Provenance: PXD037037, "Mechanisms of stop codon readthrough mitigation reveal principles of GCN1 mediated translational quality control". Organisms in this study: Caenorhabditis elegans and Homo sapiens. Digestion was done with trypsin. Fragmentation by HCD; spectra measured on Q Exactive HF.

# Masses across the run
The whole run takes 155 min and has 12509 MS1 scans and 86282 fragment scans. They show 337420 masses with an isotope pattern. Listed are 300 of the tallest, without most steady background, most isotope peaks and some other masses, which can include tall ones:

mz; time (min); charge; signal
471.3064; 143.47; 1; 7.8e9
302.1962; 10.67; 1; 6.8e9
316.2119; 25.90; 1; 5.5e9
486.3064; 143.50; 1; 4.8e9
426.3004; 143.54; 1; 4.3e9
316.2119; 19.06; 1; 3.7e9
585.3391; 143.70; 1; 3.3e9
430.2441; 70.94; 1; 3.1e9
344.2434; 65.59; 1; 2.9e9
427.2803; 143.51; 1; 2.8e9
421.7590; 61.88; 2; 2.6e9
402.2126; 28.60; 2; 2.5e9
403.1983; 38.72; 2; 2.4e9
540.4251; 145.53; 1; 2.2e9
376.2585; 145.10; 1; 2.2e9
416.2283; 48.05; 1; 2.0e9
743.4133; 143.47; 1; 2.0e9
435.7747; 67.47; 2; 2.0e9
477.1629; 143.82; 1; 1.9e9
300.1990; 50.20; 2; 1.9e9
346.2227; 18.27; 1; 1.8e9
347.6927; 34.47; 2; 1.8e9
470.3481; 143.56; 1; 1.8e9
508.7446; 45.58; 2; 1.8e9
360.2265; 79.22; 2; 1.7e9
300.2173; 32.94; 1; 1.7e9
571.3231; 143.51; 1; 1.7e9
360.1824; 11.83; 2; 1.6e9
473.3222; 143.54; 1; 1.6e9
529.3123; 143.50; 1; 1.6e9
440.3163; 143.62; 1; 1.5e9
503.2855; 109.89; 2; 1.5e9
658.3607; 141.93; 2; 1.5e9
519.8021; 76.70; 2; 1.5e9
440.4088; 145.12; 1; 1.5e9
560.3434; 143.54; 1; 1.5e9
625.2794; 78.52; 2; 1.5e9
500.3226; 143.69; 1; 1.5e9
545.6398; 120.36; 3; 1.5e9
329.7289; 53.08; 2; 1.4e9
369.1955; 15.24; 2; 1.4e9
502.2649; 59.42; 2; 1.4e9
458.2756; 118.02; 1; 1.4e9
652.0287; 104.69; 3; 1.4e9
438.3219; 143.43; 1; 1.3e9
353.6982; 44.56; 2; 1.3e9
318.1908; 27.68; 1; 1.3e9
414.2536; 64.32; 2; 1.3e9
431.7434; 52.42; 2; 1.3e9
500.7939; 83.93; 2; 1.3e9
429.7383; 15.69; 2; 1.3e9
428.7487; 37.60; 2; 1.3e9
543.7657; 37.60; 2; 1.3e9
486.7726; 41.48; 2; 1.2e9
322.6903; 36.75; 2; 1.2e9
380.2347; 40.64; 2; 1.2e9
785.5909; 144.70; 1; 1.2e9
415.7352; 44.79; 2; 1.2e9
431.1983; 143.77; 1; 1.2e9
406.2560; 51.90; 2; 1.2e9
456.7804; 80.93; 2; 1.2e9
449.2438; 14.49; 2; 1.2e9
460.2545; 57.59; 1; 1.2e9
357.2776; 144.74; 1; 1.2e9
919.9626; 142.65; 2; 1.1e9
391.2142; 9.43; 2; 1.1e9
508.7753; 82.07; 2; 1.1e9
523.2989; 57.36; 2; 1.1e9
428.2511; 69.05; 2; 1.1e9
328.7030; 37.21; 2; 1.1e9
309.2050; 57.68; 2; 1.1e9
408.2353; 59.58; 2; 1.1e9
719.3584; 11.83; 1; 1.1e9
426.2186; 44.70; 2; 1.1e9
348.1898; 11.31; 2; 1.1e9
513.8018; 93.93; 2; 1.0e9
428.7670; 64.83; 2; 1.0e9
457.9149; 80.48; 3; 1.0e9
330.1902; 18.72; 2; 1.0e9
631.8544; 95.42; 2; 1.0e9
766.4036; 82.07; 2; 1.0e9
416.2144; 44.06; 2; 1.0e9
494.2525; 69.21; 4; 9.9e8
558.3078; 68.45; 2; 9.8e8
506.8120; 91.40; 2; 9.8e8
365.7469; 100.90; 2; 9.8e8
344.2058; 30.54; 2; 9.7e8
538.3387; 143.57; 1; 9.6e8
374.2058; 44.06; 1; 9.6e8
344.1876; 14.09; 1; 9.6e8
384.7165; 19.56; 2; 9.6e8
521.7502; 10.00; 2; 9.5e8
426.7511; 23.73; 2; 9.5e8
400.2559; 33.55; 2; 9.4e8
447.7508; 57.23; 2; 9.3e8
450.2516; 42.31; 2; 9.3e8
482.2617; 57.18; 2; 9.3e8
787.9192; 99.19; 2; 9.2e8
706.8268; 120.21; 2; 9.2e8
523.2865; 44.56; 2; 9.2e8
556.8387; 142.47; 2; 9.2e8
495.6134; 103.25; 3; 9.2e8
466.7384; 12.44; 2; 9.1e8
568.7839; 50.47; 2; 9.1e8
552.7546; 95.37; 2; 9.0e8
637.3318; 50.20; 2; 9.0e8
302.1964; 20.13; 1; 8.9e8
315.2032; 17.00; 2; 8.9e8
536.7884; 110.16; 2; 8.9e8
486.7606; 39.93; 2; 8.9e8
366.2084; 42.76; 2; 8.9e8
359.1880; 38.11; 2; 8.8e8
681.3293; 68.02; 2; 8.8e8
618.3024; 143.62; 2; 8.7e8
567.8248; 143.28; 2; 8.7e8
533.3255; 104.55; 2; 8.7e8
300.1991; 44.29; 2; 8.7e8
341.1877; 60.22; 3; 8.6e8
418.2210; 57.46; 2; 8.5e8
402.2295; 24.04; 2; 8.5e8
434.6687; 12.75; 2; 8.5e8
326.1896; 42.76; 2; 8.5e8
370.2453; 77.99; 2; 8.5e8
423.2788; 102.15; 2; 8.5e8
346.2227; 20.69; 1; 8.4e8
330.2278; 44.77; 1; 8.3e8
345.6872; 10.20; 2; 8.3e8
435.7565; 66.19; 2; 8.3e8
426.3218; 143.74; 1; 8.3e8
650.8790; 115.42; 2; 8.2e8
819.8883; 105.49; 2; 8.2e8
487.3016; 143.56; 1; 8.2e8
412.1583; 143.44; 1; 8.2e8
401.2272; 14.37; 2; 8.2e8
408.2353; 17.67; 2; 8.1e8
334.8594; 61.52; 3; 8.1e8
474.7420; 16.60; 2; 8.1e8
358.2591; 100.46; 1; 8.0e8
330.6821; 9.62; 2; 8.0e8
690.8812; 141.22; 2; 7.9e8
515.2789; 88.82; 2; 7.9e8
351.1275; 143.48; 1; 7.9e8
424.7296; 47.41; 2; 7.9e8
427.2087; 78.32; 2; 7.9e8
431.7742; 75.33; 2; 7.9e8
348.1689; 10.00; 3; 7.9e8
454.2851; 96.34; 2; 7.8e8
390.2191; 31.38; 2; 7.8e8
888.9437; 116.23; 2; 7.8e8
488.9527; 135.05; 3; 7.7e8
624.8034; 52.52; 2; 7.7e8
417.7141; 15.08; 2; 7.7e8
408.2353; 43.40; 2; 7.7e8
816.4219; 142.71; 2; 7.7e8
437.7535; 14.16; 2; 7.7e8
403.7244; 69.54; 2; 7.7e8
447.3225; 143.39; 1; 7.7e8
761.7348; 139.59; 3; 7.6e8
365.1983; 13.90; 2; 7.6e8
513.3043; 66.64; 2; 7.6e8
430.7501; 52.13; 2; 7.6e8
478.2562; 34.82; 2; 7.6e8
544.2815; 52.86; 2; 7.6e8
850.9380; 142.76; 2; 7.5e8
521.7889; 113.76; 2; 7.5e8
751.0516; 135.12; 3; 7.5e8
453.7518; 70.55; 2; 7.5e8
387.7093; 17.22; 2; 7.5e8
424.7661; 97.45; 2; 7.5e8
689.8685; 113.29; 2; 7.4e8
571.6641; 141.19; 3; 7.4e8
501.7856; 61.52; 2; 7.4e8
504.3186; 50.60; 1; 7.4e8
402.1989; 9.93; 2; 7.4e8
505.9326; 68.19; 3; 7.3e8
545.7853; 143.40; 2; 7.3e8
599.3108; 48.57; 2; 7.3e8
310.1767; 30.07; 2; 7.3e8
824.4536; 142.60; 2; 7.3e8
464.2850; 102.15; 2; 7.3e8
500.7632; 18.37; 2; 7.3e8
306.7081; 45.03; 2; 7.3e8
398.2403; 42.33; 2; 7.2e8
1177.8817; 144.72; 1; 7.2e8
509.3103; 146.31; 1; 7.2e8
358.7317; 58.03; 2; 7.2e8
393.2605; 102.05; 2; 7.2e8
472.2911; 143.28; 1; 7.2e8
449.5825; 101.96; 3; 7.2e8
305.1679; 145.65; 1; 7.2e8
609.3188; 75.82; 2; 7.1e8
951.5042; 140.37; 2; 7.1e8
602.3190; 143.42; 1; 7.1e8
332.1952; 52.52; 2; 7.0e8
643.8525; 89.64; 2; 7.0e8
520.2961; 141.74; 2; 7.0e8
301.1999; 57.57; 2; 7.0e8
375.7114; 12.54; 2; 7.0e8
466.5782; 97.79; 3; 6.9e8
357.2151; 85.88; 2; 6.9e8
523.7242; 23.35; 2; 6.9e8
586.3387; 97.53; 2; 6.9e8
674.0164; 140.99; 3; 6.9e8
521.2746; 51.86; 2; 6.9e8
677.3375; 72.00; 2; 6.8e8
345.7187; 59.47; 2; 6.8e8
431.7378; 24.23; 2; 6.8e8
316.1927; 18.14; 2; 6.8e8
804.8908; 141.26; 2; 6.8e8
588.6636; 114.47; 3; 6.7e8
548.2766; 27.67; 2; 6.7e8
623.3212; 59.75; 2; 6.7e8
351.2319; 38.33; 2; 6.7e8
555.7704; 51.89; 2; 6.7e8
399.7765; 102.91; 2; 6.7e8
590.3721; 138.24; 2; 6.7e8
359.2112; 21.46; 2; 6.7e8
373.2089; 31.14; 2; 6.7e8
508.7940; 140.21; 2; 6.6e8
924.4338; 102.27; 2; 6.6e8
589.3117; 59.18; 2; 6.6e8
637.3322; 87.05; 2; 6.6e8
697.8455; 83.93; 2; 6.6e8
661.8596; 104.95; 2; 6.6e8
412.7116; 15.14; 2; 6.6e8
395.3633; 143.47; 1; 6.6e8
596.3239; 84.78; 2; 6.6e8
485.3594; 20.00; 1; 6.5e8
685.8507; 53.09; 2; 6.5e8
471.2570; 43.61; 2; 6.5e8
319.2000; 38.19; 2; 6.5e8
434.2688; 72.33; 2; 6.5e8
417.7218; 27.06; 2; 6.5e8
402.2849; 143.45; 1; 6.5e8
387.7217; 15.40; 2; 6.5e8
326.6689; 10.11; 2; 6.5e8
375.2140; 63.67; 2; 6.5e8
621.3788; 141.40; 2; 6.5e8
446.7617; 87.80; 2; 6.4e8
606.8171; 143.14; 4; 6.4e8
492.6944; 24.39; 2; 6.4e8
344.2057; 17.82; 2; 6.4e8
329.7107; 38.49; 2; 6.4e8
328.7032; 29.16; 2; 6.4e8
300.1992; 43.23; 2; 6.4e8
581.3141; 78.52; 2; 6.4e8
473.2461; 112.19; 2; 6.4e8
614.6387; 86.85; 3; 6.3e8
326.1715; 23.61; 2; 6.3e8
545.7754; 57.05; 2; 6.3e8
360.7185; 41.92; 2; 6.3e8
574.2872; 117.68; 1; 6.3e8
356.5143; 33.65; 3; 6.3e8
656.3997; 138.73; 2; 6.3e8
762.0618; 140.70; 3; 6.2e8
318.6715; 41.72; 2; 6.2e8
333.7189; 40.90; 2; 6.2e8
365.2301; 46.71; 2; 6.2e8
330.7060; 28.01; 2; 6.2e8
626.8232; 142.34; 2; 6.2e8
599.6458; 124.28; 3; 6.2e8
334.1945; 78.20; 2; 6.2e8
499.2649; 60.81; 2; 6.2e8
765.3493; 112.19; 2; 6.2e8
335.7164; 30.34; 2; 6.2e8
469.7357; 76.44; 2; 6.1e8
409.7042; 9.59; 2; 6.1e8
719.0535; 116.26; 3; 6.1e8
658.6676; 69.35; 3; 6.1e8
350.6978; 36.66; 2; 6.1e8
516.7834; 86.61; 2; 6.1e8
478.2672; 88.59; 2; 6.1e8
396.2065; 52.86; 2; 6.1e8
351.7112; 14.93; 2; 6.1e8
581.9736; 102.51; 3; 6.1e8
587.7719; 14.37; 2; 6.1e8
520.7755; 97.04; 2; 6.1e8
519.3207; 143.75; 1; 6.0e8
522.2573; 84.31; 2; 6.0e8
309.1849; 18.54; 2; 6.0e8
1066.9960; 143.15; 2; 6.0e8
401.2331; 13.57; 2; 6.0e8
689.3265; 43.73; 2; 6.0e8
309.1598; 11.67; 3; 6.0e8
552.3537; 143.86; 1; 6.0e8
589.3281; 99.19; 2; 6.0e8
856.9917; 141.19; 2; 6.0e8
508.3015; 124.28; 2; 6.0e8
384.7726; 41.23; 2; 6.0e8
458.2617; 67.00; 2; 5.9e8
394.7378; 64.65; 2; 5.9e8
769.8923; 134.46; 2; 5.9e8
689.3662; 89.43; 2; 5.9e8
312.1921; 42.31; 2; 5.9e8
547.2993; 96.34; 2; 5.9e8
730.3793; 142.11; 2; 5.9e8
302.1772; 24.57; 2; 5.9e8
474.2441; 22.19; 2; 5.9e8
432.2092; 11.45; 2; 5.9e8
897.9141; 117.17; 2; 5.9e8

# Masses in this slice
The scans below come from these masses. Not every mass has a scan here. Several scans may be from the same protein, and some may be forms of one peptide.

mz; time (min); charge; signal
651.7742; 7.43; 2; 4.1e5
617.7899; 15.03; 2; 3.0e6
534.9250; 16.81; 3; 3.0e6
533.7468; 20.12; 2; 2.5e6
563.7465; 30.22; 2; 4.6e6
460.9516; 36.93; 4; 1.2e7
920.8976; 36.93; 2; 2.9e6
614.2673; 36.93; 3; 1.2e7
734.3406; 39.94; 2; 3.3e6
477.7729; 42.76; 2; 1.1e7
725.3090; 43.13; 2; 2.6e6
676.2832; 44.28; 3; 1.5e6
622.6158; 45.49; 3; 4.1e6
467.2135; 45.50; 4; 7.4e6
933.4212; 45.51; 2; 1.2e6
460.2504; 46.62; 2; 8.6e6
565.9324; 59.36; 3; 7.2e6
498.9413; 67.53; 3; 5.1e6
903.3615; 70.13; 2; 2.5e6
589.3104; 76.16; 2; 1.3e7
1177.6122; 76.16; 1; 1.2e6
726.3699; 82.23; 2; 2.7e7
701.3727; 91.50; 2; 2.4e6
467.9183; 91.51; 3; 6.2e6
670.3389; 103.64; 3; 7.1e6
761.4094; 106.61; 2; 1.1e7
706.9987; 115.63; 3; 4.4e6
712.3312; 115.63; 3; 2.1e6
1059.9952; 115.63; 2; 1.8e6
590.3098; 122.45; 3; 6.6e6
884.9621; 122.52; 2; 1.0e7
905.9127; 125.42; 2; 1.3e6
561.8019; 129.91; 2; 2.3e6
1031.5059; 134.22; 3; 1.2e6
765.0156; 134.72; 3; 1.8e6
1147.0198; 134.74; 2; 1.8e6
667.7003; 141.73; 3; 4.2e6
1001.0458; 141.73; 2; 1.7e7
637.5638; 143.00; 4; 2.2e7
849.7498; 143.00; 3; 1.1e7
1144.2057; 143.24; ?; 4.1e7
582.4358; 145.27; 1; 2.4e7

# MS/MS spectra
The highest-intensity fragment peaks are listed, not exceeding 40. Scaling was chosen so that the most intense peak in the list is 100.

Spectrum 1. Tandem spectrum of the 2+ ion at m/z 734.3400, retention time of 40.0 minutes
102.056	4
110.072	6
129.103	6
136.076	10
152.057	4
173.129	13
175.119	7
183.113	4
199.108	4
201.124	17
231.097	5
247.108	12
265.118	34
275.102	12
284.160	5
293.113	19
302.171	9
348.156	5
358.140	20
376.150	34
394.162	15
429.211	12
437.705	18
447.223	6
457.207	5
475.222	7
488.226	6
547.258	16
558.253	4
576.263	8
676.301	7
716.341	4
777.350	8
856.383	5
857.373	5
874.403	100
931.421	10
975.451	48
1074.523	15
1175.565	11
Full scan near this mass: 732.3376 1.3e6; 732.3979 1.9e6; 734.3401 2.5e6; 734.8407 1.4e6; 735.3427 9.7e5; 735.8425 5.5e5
Candidates, best first:
* EYTVTPTEGNNSR	99%
Source protein: ABC-type glutathione-S-conjugate transporter (mrp-2, Q20943)
Peak identities:
- a1, 102.056
- Y immonium, 136.076
- internal-TV-CO, 173.129
- y1, 175.119
- internal-TV-H2O, 183.113
- internal-TP, 199.108
- internal-TV, 201.124
- internal-TE, 231.097
- a2, 265.118
- b2-H2O, 275.102
- internal-TVT-H2O, 284.160
- b2, 293.113
- internal-TVT, 302.171
- b3-H2O, 376.150
- b3, 394.162
- y8 2+, 437.705
- b4-H2O, 475.222
- y9 2+, 488.226
- y5, 547.258
- b5-H2O, 576.263
- y6, 676.301
- y7, 777.350
- y8-H2O, 856.383
- y8-NH3, 857.373
- y8, 874.403
- y9, 975.451
- y10, 1074.523
- y11, 1175.565

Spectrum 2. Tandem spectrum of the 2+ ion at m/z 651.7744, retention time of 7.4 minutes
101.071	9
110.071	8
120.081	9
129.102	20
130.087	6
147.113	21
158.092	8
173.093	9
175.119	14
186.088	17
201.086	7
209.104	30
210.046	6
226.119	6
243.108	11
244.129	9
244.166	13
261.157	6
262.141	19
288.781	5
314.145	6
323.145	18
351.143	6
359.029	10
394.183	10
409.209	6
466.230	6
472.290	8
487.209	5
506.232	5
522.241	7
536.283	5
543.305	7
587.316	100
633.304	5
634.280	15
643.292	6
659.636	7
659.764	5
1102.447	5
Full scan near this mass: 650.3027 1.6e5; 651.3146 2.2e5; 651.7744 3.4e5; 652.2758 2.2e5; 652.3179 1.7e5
Candidates, best first:
* AEDDTQHNMNK	99%
Source protein: Structural maintenance of chromosomes protein 1 (him-1, O01789)
Peak identities:
- Q immonium, 101.071
- H immonium, 110.071
- y1-H2O, 129.102
- y1-NH3, 130.087
- y1, 147.113
- a2, 173.093
- b2, 201.086
- y2-NH3, 244.129
- y2, 261.157
- y4, 506.232
- y5, 643.292
- y9, 1102.447

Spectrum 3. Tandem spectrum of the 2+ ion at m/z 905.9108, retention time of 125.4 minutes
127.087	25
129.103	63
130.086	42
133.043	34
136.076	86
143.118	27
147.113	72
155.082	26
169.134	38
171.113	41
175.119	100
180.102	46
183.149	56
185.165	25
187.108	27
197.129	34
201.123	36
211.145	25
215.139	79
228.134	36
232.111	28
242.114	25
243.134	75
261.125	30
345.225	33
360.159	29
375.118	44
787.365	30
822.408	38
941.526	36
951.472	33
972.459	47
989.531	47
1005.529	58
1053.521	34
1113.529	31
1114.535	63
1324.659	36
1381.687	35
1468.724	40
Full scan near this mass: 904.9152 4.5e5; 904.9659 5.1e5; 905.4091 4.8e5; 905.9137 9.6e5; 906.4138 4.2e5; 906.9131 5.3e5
Candidates, best first:
* MTC(cam)VQQYINSEFYK	60%
* something else	40%
Source protein: Calcium-transporting ATPase (mca-2, O76833), if the peptide is right
Peak identities:
- y1-H2O, 129.103
- y1-NH3, 130.086
- C(cam) immonium, 133.043
- Y immonium, 136.076
- y1, 147.113
- b3-H2O, 375.118
- y6, 787.365

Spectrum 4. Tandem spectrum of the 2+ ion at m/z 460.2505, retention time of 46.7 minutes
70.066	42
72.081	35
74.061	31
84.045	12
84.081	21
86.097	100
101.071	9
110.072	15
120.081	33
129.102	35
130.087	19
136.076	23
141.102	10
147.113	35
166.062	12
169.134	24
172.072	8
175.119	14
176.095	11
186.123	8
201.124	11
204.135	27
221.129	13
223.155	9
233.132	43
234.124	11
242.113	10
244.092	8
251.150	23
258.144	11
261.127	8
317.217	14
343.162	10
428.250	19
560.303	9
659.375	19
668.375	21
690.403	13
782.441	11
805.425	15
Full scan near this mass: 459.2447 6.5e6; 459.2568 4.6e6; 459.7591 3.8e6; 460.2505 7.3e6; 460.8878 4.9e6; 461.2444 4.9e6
Candidates, best first:
* M(ox)IVNELGK	99%
Source protein: Eukaryotic translation initiation factor 3 subunit L (eif-3.L, Q95QW0)
Peak identities:
- V immonium, 72.081
- E-H2O immonium, 84.045
- K-NH3 immonium, 84.081
- L/I immonium, 86.097
- y1-H2O, 129.102
- y1-NH3, 130.087
- y1, 147.113
- y2-H2O, 186.123
- y2, 204.135
- a2, 233.132
- internal-NE, 244.092
- b2, 261.127
- y3, 317.217
- internal-VNE, 343.162
- y4-H2O, 428.250
- y5, 560.303
- y6, 659.375

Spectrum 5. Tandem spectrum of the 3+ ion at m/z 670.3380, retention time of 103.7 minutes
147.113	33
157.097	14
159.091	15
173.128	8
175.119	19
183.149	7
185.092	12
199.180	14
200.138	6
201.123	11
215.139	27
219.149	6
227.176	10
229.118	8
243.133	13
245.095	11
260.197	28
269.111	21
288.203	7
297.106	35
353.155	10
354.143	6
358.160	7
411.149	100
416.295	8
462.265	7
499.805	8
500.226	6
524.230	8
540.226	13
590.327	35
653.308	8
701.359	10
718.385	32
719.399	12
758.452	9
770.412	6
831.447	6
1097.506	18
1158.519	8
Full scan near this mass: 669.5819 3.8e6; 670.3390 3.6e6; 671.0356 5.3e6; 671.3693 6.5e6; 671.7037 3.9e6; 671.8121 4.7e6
Candidates, best first:
* SPIYSHFQESIQGASSIR with an M+2 precursor	90%
Source protein: ABC-type glutathione-S-conjugate transporter (mrp-2, Q20943)
Peak identities:
- a2, 157.097
- y1, 175.119
- b2, 185.092
- y2, 288.203
- y4, 462.265
- internal-SHFQ, 500.226
- y6, 590.327
- y7-NH3, 701.359
- y7, 718.385
- b10-H2O, 1158.519

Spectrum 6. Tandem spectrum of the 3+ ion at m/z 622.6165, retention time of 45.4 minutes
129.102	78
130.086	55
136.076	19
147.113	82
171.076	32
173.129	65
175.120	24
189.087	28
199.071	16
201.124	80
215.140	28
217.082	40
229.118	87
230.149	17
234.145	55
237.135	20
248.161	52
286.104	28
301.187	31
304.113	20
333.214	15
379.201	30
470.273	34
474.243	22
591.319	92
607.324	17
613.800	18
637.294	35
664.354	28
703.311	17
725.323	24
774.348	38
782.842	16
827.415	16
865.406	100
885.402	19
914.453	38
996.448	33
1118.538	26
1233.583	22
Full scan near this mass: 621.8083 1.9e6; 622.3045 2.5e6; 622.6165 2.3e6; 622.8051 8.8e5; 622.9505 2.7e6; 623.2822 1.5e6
Candidates, best first:
* ISTDSEDGFSYGHHVSK	99%
Source protein: PSP proline-rich domain-containing protein (sftb-2, O16997)
Peak identities:
- y1-H2O, 129.102
- y1-NH3, 130.086
- Y immonium, 136.076
- y1, 147.113
- a2, 173.129
- b2, 201.124
- y2, 234.145
- internal-STD-H2O, 286.104
- internal-STD, 304.113
- y3, 333.214
- y4, 470.273
- y6, 664.354
- y13 2+, 725.323
- y14 2+, 782.842
- y7, 827.415
- y8, 914.453
- y10, 1118.538

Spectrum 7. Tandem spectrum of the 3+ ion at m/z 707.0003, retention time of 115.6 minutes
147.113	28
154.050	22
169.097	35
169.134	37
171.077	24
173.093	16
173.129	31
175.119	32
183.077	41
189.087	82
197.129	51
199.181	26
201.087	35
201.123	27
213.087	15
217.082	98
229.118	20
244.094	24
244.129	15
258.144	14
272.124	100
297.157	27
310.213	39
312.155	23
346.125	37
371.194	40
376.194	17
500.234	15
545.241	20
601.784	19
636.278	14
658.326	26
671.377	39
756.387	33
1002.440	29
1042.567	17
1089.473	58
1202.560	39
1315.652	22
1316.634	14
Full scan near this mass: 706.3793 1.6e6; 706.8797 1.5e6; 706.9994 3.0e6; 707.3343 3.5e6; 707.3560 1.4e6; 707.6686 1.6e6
Candidates, best first:
* SEEFDPVLLSGTHAMEGSGR	99%
Source protein: Calcium-transporting ATPase (mca-2, O76833)
Peak identities:
- internal-PV-CO, 169.134
- internal-LS-CO, 173.129
- y1, 175.119
- a2, 189.087
- internal-PV, 197.129
- internal-LS, 201.123
- internal-DP, 213.087
- b2, 217.082
- internal-LSG, 258.144
- internal-PVL, 310.213
- internal-DPV, 312.155
- b3, 346.125
- y4, 376.194
- y11 2+, 545.241
- y12 2+, 601.784
- y6, 636.278
- y13 2+, 658.326
- y15 2+, 756.387
- y10, 1002.440
- y11, 1089.473
- y12, 1202.560
- y13, 1315.652

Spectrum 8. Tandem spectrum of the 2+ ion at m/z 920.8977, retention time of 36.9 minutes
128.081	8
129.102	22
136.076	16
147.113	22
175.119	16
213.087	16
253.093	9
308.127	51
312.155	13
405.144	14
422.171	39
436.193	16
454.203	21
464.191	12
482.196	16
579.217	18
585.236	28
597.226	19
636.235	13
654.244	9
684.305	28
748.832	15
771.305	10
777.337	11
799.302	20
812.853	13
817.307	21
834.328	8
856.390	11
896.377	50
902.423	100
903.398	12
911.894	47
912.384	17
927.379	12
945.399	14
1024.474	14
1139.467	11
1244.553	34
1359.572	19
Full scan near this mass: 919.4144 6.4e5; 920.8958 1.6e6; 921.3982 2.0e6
Candidates, best first:
* ESAGHDGYKPDVYN(deam)C(cam)K	95%
Source protein: Chitin-binding type-2 domain-containing protein (ule-1, O01780)
Peak identities:
- y1-H2O, 129.102
- Y immonium, 136.076
- y1, 147.113
- internal-PD, 213.087
- internal-HD, 253.093
- internal-PDV, 312.155
- y3-NH3, 405.144
- y3, 422.171
- a5, 454.203
- b5-H2O, 464.191
- b5, 482.196
- b6-H2O, 579.217
- y4, 585.236
- b6, 597.226
- b7-H2O, 636.235
- b7, 654.244
- y5, 684.305
- y12 2+, 748.832
- y13 2+, 777.337
- b8-H2O, 799.302
- y14 2+, 812.853
- b8, 817.307
- y7, 896.377
- precursor-H2O 2+, 911.894
- precursor-NH3 2+, 912.384
- b9-H2O, 927.379
- b9, 945.399
- y8, 1024.474
- b11-H2O, 1139.467
- y10, 1244.553
- y11, 1359.572

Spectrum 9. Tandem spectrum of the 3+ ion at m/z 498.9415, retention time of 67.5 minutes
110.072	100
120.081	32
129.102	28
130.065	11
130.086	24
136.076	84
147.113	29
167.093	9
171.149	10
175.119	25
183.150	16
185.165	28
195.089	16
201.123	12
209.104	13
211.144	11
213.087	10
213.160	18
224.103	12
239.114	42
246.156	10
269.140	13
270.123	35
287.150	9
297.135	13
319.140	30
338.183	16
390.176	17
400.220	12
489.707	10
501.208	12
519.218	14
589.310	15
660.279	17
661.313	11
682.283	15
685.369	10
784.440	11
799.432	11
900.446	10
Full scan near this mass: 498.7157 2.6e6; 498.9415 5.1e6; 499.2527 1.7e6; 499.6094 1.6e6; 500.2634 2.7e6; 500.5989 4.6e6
Candidates, best first:
* THVLLGDYHQALK	90%
Source protein: Eukaryotic translation initiation factor 3 subunit L (eif-3.L, Q95QW0)
Peak identities:
- H immonium, 110.072
- y1-H2O, 129.102
- y1-NH3, 130.086
- Y immonium, 136.076
- y1, 147.113
- b2, 239.114
- b3, 338.183

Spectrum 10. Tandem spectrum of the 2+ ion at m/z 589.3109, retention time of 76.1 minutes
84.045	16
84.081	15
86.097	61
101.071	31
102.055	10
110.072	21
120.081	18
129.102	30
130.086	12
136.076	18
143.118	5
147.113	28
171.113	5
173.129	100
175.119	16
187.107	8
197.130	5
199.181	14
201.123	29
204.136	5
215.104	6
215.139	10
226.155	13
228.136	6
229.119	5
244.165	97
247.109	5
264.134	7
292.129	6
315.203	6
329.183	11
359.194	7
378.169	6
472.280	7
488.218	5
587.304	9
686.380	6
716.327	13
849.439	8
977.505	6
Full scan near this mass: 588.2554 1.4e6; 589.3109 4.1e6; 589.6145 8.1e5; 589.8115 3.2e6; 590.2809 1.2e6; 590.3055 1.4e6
Candidates, best first:
* TVQYVDIDPK	99%
Source protein: Eukaryotic translation initiation factor 3 subunit L (eif-3.L, Q95QW0)
Peak identities:
- Q-NH3 immonium, 84.045
- K-NH3 immonium, 84.081
- L/I immonium, 86.097
- Q immonium, 101.071
- y1-H2O, 129.102
- y1-NH3, 130.086
- Y immonium, 136.076
- y1, 147.113
- a2, 173.129
- internal-VD-CO, 187.107
- b2, 201.123
- internal-VD, 215.104
- y2-H2O, 226.155
- internal-VQ, 228.136
- internal-DI, 229.119
- y2, 244.165
- internal-QY-CO, 264.134
- internal-QY, 292.129
- b3, 329.183
- y3, 359.194
- internal-YVD, 378.169
- y4, 472.280
- y5, 587.304
- y6, 686.380
- y7, 849.439
- y8, 977.505

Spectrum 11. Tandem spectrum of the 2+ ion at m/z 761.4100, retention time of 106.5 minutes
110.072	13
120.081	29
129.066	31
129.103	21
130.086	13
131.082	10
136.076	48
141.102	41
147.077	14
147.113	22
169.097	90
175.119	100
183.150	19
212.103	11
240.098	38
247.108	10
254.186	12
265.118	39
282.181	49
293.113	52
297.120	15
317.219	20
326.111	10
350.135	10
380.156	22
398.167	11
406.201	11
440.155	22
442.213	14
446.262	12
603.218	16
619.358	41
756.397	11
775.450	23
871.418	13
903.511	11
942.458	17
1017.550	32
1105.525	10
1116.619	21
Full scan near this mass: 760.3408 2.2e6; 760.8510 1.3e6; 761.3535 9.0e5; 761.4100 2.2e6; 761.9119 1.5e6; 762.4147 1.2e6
Candidates, best first:
* EYIVNQGVPLYAR	99%
Source protein: Kynurenine 3-monooxygenase (kmo-1, Q21795)
Peak identities:
- Y immonium, 136.076
- y1, 175.119
- a2, 265.118
- b2, 293.113
- b3, 406.201
- y5, 619.358
- y7, 775.450
- y8, 903.511
- y9, 1017.550
- y10, 1116.619

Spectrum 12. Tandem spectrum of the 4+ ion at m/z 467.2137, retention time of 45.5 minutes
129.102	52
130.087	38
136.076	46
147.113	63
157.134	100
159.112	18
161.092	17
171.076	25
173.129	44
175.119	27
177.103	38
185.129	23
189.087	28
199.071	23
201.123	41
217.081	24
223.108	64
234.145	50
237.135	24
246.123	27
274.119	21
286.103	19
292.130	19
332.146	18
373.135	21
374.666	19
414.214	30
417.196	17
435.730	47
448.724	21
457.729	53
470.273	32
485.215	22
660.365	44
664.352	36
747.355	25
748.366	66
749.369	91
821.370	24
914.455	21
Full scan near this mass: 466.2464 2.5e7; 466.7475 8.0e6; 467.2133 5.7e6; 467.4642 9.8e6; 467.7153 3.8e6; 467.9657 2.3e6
The same neutral mass as scan 6, in a different charge state and at about the same time. Shared peaks include that scan's b2, y1, y2, y4, y6 and y8.
Candidates, best first:
* ISTDSEDGFSYGHHVSK	99%
Source protein: PSP proline-rich domain-containing protein (sftb-2, O16997)
Peak identities:
- y1-H2O, 129.102
- y1-NH3, 130.087
- Y immonium, 136.076
- y1, 147.113
- a2, 173.129
- b2, 201.123
- y2, 234.145
- internal-GFS-H2O, 274.119
- internal-GFS, 292.130
- internal-GHH, 332.146
- y7 2+, 414.214
- b4, 417.196
- y8-H2O 2+, 448.724
- y8 2+, 457.729
- y4, 470.273
- y6, 664.352
- y8, 914.455

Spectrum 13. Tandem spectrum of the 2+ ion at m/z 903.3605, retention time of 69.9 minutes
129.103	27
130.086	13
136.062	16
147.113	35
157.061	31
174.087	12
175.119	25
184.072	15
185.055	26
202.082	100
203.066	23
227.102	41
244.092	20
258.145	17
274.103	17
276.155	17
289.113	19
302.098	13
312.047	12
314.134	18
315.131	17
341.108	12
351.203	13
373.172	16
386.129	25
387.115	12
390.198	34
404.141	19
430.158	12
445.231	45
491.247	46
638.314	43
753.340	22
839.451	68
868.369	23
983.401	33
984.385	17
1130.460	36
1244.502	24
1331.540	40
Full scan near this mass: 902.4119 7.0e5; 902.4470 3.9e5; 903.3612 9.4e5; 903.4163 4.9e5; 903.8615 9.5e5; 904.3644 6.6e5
Candidates, best first:
* SNSDASNFDDDFTNEK	99%
Source protein: Protein kinase C-like 1 (tpa-1, P34722)
Peak identities:
- y1-H2O, 129.103
- y1-NH3, 130.086
- y1, 147.113
- a2, 174.087
- b2-H2O, 184.072
- b2-NH3, 185.055
- b2, 202.082
- internal-SD, 203.066
- internal-NE, 244.092
- y2-H2O, 258.145
- internal-SDA, 274.103
- y2, 276.155
- b3, 289.113
- y3-NH3, 373.172
- b4-H2O, 386.129
- b4-NH3, 387.115
- y3, 390.198
- b4, 404.141
- y4, 491.247
- y5, 638.314
- y6, 753.340
- y7, 868.369
- y8, 983.401
- y9, 1130.460
- y10, 1244.502
- y11, 1331.540

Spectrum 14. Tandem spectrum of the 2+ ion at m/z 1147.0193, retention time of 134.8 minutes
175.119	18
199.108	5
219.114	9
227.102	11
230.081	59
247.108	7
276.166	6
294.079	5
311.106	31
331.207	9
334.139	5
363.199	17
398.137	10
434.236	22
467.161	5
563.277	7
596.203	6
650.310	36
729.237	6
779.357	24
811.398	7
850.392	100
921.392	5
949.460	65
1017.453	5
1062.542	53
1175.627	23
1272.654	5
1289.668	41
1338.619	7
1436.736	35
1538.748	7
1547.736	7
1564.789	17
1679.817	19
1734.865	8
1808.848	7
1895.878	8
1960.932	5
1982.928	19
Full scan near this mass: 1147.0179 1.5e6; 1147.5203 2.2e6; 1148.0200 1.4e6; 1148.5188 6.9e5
Candidates, best first:
* YM(ox)SSEDQFNLLVAESEASTR	99%
Source protein: Probable ADP-dependent glucokinase (C50D2.7, Q86S40)
Peak identities:
- y1, 175.119
- b2-CH4SO, 247.108
- y2, 276.166
- b2, 311.106
- b3-CH4SO, 334.139
- y3, 363.199
- b3, 398.137
- y4, 434.236
- b4-H2O, 467.161
- y5, 563.277
- b5-H2O, 596.203
- y6, 650.310
- b6, 729.237
- y7, 779.357
- y8, 850.392
- y9, 949.460
- y10, 1062.542
- y11, 1175.627
- y12-NH3, 1272.654
- y12, 1289.668
- y13, 1436.736
- y14, 1564.789
- y15, 1679.817
- y16, 1808.848
- y18, 1982.928

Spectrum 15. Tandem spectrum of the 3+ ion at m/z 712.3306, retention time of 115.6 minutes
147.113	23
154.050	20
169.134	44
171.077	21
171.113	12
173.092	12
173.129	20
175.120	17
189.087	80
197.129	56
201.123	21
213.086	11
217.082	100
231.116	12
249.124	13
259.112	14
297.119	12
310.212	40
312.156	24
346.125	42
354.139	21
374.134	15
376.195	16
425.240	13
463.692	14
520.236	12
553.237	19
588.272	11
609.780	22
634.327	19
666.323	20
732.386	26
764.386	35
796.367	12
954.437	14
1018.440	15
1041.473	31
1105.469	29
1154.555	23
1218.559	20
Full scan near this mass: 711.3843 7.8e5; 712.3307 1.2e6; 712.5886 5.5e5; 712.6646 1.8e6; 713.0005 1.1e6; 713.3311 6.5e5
Against scan 7, this peptide measures about 15.99 Da heavier. Recurring here: that scan's b2, b3, y1 and y4. Shifted by that mass, divided by the ion's charge: that scan's y10 to 1018.440, y11 to 1105.469, y11 2+ to 553.237, y12 to 1218.559, y12 2+ to 609.780.
Candidates, best first:
* SEEFDPVLLSGTHAM(ox)EGSGR	90%
Source protein: Calcium-transporting ATPase (mca-2, O76833)
Peak identities:
- internal-PV-CO, 169.134
- internal-LS-CO, 173.129
- y1, 175.120
- a2, 189.087
- internal-PV, 197.129
- internal-LS, 201.123
- internal-DP, 213.086
- b2, 217.082
- internal-PVL, 310.212
- internal-DPV, 312.156
- b3, 346.125
- y4, 376.195
- internal-DPVL, 425.240
- y11 2+, 553.237
- y6-CH4SO, 588.272
- y12 2+, 609.780
- y13-CH4SO 2+, 634.327
- y13 2+, 666.323
- y15-CH4SO 2+, 732.386
- y15 2+, 764.386
- y8-CH4SO, 796.367
- y10-CH4SO, 954.437
- y10, 1018.440
- y11-CH4SO, 1041.473
- y11, 1105.469
- y12-CH4SO, 1154.555
- y12, 1218.559

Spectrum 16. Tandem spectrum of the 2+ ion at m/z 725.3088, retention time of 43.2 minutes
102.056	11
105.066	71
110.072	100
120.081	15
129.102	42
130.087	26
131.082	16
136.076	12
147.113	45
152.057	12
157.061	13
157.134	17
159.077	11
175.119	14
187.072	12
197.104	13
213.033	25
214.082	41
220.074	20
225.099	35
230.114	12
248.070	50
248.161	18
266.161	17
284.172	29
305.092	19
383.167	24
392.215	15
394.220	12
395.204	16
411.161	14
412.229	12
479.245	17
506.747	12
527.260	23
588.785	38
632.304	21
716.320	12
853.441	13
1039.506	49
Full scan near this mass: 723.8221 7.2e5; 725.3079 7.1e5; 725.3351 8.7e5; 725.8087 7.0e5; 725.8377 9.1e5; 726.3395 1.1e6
Candidates, best first:
* SC(cam)GEGTIW(diox)DQHK	80%
* something else	20%
Source protein: Chitin-binding type-2 domain-containing protein (ule-1, O01780), if the peptide is right
Peak identities:
- E immonium, 102.056
- H immonium, 110.072
- y1-H2O, 129.102
- y1-NH3, 130.087
- y1, 147.113
- a2, 220.074
- b2, 248.070
- y2-H2O, 266.161
- y2, 284.172
- b3, 305.092
- y3-H2O, 394.220
- y3-NH3, 395.204
- y3, 412.229
- y4, 527.260

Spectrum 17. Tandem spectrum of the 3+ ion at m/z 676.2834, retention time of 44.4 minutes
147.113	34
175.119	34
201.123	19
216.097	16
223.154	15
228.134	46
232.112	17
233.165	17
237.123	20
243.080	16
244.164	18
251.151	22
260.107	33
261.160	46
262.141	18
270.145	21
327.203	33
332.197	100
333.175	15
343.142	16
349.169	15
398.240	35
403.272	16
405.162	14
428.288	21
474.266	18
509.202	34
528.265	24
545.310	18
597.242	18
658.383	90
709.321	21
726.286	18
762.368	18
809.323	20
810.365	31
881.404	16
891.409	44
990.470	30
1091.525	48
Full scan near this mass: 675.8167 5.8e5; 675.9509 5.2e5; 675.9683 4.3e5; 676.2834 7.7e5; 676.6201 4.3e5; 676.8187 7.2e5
Candidates, best first:
* HLDAC(cam)ETM(ox)GNATSIC(cam)SDK with an M+1 precursor	98%
Source protein: Calcium-transporting ATPase (mca-2, O76833)
Peak identities:
- y1, 147.113
- a2, 223.154
- b2, 251.151
- y2, 262.141
- y3, 349.169
- b7-H2O 2+, 405.162
- y4, 509.202
- b5, 597.242
- y6, 709.321
- b6, 726.286
- b7-H2O, 809.323
- y7, 810.365
- y8, 881.404

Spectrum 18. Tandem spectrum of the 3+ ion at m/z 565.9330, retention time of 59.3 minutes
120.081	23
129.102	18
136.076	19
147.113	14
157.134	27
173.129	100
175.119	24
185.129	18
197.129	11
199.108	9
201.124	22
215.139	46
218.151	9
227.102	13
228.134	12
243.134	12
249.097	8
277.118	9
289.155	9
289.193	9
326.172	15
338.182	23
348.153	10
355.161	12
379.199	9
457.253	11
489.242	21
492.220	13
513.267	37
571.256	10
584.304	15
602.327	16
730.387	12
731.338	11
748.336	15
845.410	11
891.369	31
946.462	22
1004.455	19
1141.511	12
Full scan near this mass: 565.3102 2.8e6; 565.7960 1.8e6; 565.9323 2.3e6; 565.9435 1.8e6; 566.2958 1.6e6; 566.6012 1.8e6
Candidates, best first:
* TVPEQHIC(cam)TYEYR	99%
Source protein: Endoprotease bli-4 (bli-4, P51559)
Peak identities:
- Y immonium, 136.076
- a2, 173.129
- y1, 175.119
- b2, 201.124
- internal-VPE, 326.172
- y2, 338.182
- internal-PEQ, 355.161
- internal-PEQH, 492.220
- y8 2+, 571.256
- y5, 731.338
- y11 2+, 748.336
- y6, 891.369
- y7, 1004.455
- y8, 1141.511

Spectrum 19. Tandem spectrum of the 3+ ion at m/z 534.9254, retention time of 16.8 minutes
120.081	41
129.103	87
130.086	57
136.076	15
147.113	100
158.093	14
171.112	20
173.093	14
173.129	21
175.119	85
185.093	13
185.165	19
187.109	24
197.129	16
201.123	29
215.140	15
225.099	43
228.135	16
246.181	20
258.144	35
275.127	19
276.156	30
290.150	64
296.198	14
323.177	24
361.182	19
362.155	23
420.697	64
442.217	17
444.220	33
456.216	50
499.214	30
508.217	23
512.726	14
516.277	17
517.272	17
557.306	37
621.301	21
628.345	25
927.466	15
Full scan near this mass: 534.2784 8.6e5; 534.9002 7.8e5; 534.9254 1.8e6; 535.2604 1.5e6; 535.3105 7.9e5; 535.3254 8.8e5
Candidates, best first:
* SHHHIGGNAALM(ox)ADR	99%
Source protein: Probable ADP-dependent glucokinase (C50D2.7, Q86S40)
Peak identities:
- y1-NH3, 158.093
- y1, 175.119
- b2, 225.099
- internal-IGG, 228.135
- y2, 290.150
- y3, 361.182
- b3, 362.155
- b8 2+, 420.697
- y4-CH4SO, 444.220
- b9 2+, 456.216
- b4, 499.214
- y4, 508.217
- y5-CH4SO, 557.306
- y5, 621.301
- y6-CH4SO, 628.345
- y10-CH4SO, 927.466

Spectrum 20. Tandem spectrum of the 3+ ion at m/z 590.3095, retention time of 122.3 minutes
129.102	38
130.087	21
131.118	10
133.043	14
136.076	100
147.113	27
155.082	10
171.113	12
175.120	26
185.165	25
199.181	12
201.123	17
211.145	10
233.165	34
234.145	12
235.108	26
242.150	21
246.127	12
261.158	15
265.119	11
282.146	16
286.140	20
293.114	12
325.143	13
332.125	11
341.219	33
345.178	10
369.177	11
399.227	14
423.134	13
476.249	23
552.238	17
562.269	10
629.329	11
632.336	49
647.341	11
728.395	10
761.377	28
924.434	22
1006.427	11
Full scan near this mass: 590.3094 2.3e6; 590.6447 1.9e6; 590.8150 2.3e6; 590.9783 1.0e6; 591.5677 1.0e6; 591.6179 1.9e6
Candidates, best first:
* FLSPTTVVYEGVNQSK	99%
Source protein: Eukaryotic translation initiation factor 3 subunit L (eif-3.L, Q95QW0)
Peak identities:
- y1-H2O, 129.102
- y1-NH3, 130.087
- Y immonium, 136.076
- y1, 147.113
- internal-LS, 201.123
- a2, 233.165
- y2, 234.145
- b2, 261.158
- internal-YE-CO, 265.119
- internal-SPT, 286.140
- internal-YE, 293.114
- y3-NH3, 345.178
- internal-LSPT, 399.227
- y4, 476.249
- b6-H2O, 629.329
- y6, 632.336
- b6, 647.341
- b7-H2O, 728.395
- y7, 761.377
- y8, 924.434

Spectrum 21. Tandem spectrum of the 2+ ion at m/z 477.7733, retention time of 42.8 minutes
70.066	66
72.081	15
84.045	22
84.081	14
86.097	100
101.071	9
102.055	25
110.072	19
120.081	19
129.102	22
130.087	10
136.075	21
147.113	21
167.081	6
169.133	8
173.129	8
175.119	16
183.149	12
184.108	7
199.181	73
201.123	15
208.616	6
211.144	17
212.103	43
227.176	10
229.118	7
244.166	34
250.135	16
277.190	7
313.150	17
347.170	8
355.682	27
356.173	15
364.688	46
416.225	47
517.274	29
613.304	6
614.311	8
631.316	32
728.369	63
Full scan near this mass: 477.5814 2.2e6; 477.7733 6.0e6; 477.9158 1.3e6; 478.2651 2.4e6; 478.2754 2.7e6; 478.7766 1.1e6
Candidates, best first:
* LIPNTPSGR	99%
Source protein: Calcium-transporting ATPase (mca-2, O76833)
Peak identities:
- P immonium, 70.066
- L/I immonium, 86.097
- y1, 175.119
- internal-IP-CO, 183.149
- internal-PN-CO, 184.108
- a2, 199.181
- y4 2+, 208.616
- internal-IP, 211.144
- internal-PN, 212.103
- b2, 227.176
- y5-H2O 2+, 250.135
- internal-PNT, 313.150
- y7-H2O 2+, 355.682
- y7-NH3 2+, 356.173
- y7 2+, 364.688
- y4, 416.225
- y5, 517.274
- y6-H2O, 613.304
- y6, 631.316
- y7, 728.369

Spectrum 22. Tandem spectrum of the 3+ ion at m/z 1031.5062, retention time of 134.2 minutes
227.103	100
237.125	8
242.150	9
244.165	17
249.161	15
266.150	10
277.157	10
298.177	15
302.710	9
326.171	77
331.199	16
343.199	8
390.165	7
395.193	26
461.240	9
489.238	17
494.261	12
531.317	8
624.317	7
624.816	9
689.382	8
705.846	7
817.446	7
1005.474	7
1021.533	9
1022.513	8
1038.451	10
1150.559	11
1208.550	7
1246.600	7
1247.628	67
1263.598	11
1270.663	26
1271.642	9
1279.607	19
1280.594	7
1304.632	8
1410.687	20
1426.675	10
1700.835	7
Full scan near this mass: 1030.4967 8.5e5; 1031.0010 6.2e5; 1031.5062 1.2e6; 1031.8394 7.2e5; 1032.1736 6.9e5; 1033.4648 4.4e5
Candidates, best first:
* SQHEENEALLGAISEDVPAQENTQLIEK	60%
* something else	40%
Source protein: ABC-type glutathione-S-conjugate transporter (mrp-2, Q20943), if the peptide is right
Peak identities:
- b9, 1038.451
- b11, 1208.550
- y11, 1270.663
- b12, 1279.607
- y15, 1700.835

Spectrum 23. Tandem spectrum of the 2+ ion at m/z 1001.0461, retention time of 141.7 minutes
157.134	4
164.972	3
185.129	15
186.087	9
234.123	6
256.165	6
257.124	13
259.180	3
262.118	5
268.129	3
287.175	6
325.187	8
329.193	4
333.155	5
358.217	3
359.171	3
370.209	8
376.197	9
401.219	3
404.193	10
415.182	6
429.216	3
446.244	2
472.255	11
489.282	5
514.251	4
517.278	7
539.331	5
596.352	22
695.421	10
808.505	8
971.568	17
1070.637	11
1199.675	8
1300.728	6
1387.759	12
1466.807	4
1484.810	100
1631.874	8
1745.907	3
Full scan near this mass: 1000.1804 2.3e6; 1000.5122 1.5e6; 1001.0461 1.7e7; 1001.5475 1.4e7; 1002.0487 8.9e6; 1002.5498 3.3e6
Candidates, best first:
* IAANFPSTEVYLVGPIGPR	99%
Source protein: Probable ADP-dependent glucokinase (C50D2.7, Q86S40)
Peak identities:
- a2, 157.134
- b2, 185.129
- internal-AN, 186.087
- internal-NF-CO, 234.123
- b3, 256.165
- internal-AAN, 257.124
- internal-NF, 262.118
- internal-GPIG, 325.187
- y3, 329.193
- internal-ANF, 333.155
- internal-NFP, 359.171
- b4, 370.209
- internal-AANF, 404.193
- internal-PSTE, 415.182
- a5, 489.282
- internal-PSTEV, 514.251
- b5, 517.278
- y5, 539.331
- y6, 596.352
- y7, 695.421
- y8, 808.505
- y9, 971.568
- y10, 1070.637
- y11, 1199.675
- y12, 1300.728
- y13, 1387.759
- y14-H2O, 1466.807
- y14, 1484.810
- y15, 1631.874

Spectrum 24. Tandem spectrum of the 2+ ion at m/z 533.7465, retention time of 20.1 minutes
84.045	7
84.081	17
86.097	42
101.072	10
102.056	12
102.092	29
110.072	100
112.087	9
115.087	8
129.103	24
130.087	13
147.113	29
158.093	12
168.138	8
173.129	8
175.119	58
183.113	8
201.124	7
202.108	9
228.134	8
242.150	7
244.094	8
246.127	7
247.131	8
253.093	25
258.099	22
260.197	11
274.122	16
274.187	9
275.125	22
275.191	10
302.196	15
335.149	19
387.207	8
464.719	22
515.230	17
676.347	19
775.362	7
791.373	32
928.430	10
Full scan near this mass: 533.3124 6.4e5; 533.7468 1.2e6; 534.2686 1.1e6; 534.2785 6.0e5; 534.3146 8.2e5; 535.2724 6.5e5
Candidates, best first:
* LNTVM(ox)DSDR	90%
Source protein: ABC-type glutathione-S-conjugate transporter (mrp-2, Q20943)
Peak identities:
- L/I immonium, 86.097
- R-NH3 immonium, 112.087
- y1-NH3, 158.093
- y1, 175.119
- b2, 228.134
- y7-CH4SO, 775.362

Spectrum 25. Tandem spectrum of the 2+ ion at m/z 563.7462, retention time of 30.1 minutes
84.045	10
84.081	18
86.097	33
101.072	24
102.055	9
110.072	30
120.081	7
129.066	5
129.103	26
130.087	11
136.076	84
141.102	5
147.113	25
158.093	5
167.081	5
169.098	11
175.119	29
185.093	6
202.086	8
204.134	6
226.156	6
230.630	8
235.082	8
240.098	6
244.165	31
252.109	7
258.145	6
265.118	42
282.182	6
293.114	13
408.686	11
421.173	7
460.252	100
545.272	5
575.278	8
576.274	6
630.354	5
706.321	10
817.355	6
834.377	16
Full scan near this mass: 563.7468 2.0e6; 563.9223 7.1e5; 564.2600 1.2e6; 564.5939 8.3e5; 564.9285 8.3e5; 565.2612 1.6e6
Candidates, best first:
* YEQMDPSTR	99%
Source protein: Calcium-transporting ATPase (mca-2, O76833)
Peak identities:
- E-H2O immonium, 84.045
- Q immonium, 101.072
- E immonium, 102.055
- Y immonium, 136.076
- y1-NH3, 158.093
- internal-PS-H2O, 167.081
- y1, 175.119
- internal-PS, 185.093
- y4 2+, 230.630
- a2, 265.118
- b2, 293.114
- y7-H2O 2+, 408.686
- b3, 421.173
- y4, 460.252
- y5, 575.278
- y6, 706.321
- y7-NH3, 817.355
- y7, 834.377

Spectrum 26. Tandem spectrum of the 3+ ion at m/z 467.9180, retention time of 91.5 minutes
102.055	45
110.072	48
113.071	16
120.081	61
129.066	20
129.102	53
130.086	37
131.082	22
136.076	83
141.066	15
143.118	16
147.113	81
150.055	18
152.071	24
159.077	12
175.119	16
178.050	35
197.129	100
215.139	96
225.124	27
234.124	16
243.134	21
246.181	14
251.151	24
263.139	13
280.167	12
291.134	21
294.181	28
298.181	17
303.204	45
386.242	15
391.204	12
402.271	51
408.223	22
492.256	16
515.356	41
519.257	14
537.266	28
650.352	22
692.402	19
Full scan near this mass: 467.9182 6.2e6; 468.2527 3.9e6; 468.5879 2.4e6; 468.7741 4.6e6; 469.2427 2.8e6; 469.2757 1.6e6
Candidates, best first:
* GTLHTLEIENFK	99%
Source protein: Structural maintenance of chromosomes protein 1 (him-1, O01789)
Peak identities:
- E immonium, 102.055
- H immonium, 110.072
- F immonium, 120.081
- y1-H2O, 129.102
- y1-NH3, 130.086
- a2, 131.082
- b2-H2O, 141.066
- y1, 147.113
- b2, 159.077
- y2, 294.181
- b4-H2O, 391.204
- y3, 408.223
- b5-H2O, 492.256
- y4-H2O, 519.257
- y4, 537.266
- y5, 650.352

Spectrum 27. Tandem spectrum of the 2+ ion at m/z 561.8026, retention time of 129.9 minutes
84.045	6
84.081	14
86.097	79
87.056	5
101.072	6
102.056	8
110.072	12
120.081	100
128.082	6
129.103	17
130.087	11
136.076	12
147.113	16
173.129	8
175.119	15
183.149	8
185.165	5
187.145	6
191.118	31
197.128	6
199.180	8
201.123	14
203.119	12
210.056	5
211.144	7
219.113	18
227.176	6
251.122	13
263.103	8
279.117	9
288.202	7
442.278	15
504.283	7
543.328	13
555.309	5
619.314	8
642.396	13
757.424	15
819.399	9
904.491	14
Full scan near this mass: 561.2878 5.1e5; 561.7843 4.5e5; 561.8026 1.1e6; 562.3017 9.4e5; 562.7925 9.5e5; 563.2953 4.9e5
Candidates, best first:
* AFFDVTPIGR	65%
* AFFDVTPLGR	30%
Mass alone cannot separate the I and L versions.
Source protein: ABC-type glutathione-S-conjugate transporter (mrp-2, Q20943)
Peak identities for the leading candidate:
- L/I immonium, 86.097
- F immonium, 120.081
- internal-VT-CO, 173.129
- y1, 175.119
- internal-PI-CO, 183.149
- a2, 191.118
- internal-VT, 201.123
- internal-PI, 211.144
- b2, 219.113
- internal-FD, 263.103
- y4, 442.278
- y5, 543.328
- y6, 642.396
- y7, 757.424
- y8, 904.491

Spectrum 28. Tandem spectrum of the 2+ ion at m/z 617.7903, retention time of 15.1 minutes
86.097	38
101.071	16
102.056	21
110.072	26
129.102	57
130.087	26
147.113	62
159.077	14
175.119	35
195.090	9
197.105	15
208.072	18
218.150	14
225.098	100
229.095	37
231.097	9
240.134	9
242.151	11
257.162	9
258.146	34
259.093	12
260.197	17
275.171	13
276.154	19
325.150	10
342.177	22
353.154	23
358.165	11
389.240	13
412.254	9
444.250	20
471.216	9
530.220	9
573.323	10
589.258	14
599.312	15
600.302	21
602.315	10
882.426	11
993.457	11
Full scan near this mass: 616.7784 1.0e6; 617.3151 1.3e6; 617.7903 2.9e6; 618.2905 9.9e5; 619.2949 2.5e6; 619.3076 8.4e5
Candidates, best first:
* SHQYSVEEQK	90%
Source protein: Protein kinase C-like 1 (tpa-1, P34722)
Peak identities:
- Q immonium, 101.071
- E immonium, 102.056
- H immonium, 110.072
- y1-H2O, 129.102
- y1-NH3, 130.087
- y1, 147.113
- a2, 197.105
- b2, 225.098
- y2-H2O, 257.162
- y2-NH3, 258.146
- y2, 275.171
- b3, 353.154
- y7, 882.426
- y8-NH3, 993.457

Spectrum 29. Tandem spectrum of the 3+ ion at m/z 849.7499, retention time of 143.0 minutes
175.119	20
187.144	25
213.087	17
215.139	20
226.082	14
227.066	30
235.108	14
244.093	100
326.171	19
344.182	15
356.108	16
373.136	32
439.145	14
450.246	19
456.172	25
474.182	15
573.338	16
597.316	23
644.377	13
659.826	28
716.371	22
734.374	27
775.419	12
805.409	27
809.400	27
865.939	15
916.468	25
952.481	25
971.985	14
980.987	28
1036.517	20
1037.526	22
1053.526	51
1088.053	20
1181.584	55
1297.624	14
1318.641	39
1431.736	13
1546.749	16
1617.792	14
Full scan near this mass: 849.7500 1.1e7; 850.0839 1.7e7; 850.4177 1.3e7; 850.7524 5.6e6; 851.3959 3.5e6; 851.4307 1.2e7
Candidates, best first:
* DQETLETLADLHQTFAHFFQR	99%
Source protein: Probable ADP-dependent glucokinase (C50D2.7, Q86S40)
Peak identities:
- y1, 175.119
- internal-TL-CO, 187.144
- internal-TL, 215.139
- b2-H2O, 226.082
- b2-NH3, 227.066
- b2, 244.093
- internal-ETL-H2O, 326.171
- internal-ETL, 344.182
- b3-NH3, 356.108
- b3, 373.136
- y3, 450.246
- b4-H2O, 456.172
- b4, 474.182
- y4, 597.316
- y10 2+, 659.826
- y11 2+, 716.371
- y5, 734.374
- y6, 805.409
- y13 2+, 809.400
- y14 2+, 865.939
- y15 2+, 916.468
- y7, 952.481
- y16-H2O 2+, 971.985
- y16 2+, 980.987
- y17 2+, 1037.526
- y8, 1053.526
- y18 2+, 1088.053
- y9, 1181.584
- y10, 1318.641
- y11, 1431.736
- y12, 1546.749
- y13, 1617.792

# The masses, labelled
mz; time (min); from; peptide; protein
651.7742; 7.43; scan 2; AEDDTQHNMNK; him-1
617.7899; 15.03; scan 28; SHQYSVEEQK; tpa-1
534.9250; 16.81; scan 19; SHHHIGGNAALM(ox)ADR; C50D2.7
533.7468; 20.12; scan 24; LNTVM(ox)DSDR; mrp-2
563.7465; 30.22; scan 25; YEQMDPSTR; mca-2
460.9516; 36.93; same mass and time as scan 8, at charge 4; ESAGHDGYKPDVYN(deam)C(cam)K; ule-1
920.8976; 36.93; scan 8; ESAGHDGYKPDVYN(deam)C(cam)K; ule-1
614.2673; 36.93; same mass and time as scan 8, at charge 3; ESAGHDGYKPDVYN(deam)C(cam)K; ule-1
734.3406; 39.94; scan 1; EYTVTPTEGNNSR; mrp-2
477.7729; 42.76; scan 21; LIPNTPSGR; mca-2
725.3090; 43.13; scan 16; SC(cam)GEGTIW(diox)DQHK (uncertain); ule-1, if the peptide is right
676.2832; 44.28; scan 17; HLDAC(cam)ETM(ox)GNATSIC(cam)SDK with an M+1 precursor; mca-2
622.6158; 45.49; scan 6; ISTDSEDGFSYGHHVSK; sftb-2
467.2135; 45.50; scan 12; ISTDSEDGFSYGHHVSK; sftb-2
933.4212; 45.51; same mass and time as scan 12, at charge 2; ISTDSEDGFSYGHHVSK; sftb-2
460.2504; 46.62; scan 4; M(ox)IVNELGK; eif-3.L
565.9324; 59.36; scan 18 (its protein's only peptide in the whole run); TVPEQHIC(cam)TYEYR; bli-4 (rests on one peptide)
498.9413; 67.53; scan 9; THVLLGDYHQALK; eif-3.L
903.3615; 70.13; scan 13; SNSDASNFDDDFTNEK; tpa-1
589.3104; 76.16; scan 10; TVQYVDIDPK; eif-3.L
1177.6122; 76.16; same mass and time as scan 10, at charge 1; TVQYVDIDPK; eif-3.L
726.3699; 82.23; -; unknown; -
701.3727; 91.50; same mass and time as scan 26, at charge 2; GTLHTLEIENFK; him-1
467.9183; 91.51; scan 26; GTLHTLEIENFK; him-1
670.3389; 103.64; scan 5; SPIYSHFQESIQGASSIR with an M+2 precursor; mrp-2
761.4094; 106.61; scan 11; EYIVNQGVPLYAR; kmo-1
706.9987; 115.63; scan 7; SEEFDPVLLSGTHAMEGSGR; mca-2
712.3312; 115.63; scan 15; SEEFDPVLLSGTHAM(ox)EGSGR; mca-2
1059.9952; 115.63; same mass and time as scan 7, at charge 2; SEEFDPVLLSGTHAMEGSGR; mca-2
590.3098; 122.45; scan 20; FLSPTTVVYEGVNQSK; eif-3.L
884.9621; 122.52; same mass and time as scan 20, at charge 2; FLSPTTVVYEGVNQSK; eif-3.L
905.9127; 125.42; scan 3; MTC(cam)VQQYINSEFYK (uncertain); mca-2, if the peptide is right
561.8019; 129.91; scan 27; AFFDVTPIGR (I or L uncertain); mrp-2
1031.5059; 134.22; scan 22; SQHEENEALLGAISEDVPAQENTQLIEK (uncertain); mrp-2, if the peptide is right
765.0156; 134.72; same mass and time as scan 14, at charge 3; YM(ox)SSEDQFNLLVAESEASTR; C50D2.7
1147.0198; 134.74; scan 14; YM(ox)SSEDQFNLLVAESEASTR; C50D2.7
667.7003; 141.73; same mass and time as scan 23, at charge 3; IAANFPSTEVYLVGPIGPR; C50D2.7
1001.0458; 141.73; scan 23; IAANFPSTEVYLVGPIGPR; C50D2.7
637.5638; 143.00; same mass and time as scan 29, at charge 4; DQETLETLADLHQTFAHFFQR; C50D2.7
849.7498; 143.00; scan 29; DQETLETLADLHQTFAHFFQR; C50D2.7
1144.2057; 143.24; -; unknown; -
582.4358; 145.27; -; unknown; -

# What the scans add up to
- Scans 1, 5, 24 and 27: 4 peptides of ABC-type glutathione-S-conjugate transporter (mrp-2, Q20943). These scans cover residues 1055-1064, 1142-1159, 1261-1273 and 1481-1489 of its 1525 residues. Scan 22 may belong here too.
- Scans 2 and 26: 2 peptides of Structural maintenance of chromosomes protein 1 (him-1, O01789). These scans cover residues 14-25 and 190-200 of its 1262 residues.
- Scans 4, 9, 10 and 20: 4 peptides of Eukaryotic translation initiation factor 3 subunit L (eif-3.L, Q95QW0). These scans cover residues 248-270, 392-407 and 468-475 of its 537 residues.
- Scans 7, 15, 17, 21 and 25: 4 peptides of Calcium-transporting ATPase (mca-2, O76833). These scans cover residues 225-244, 408-425, 453-461 and 914-922 of its 1158 residues. Scan 3 may belong here too.
- Scans 13 and 28: 2 peptides of Protein kinase C-like 1 (tpa-1, P34722). These scans cover residues 341-350 and 657-672 of its 704 residues.
- Scans 14, 19, 23 and 29: 4 peptides of Probable ADP-dependent glucokinase (C50D2.7, Q86S40). These scans cover residues 97-117 and 124-177 of its 502 residues.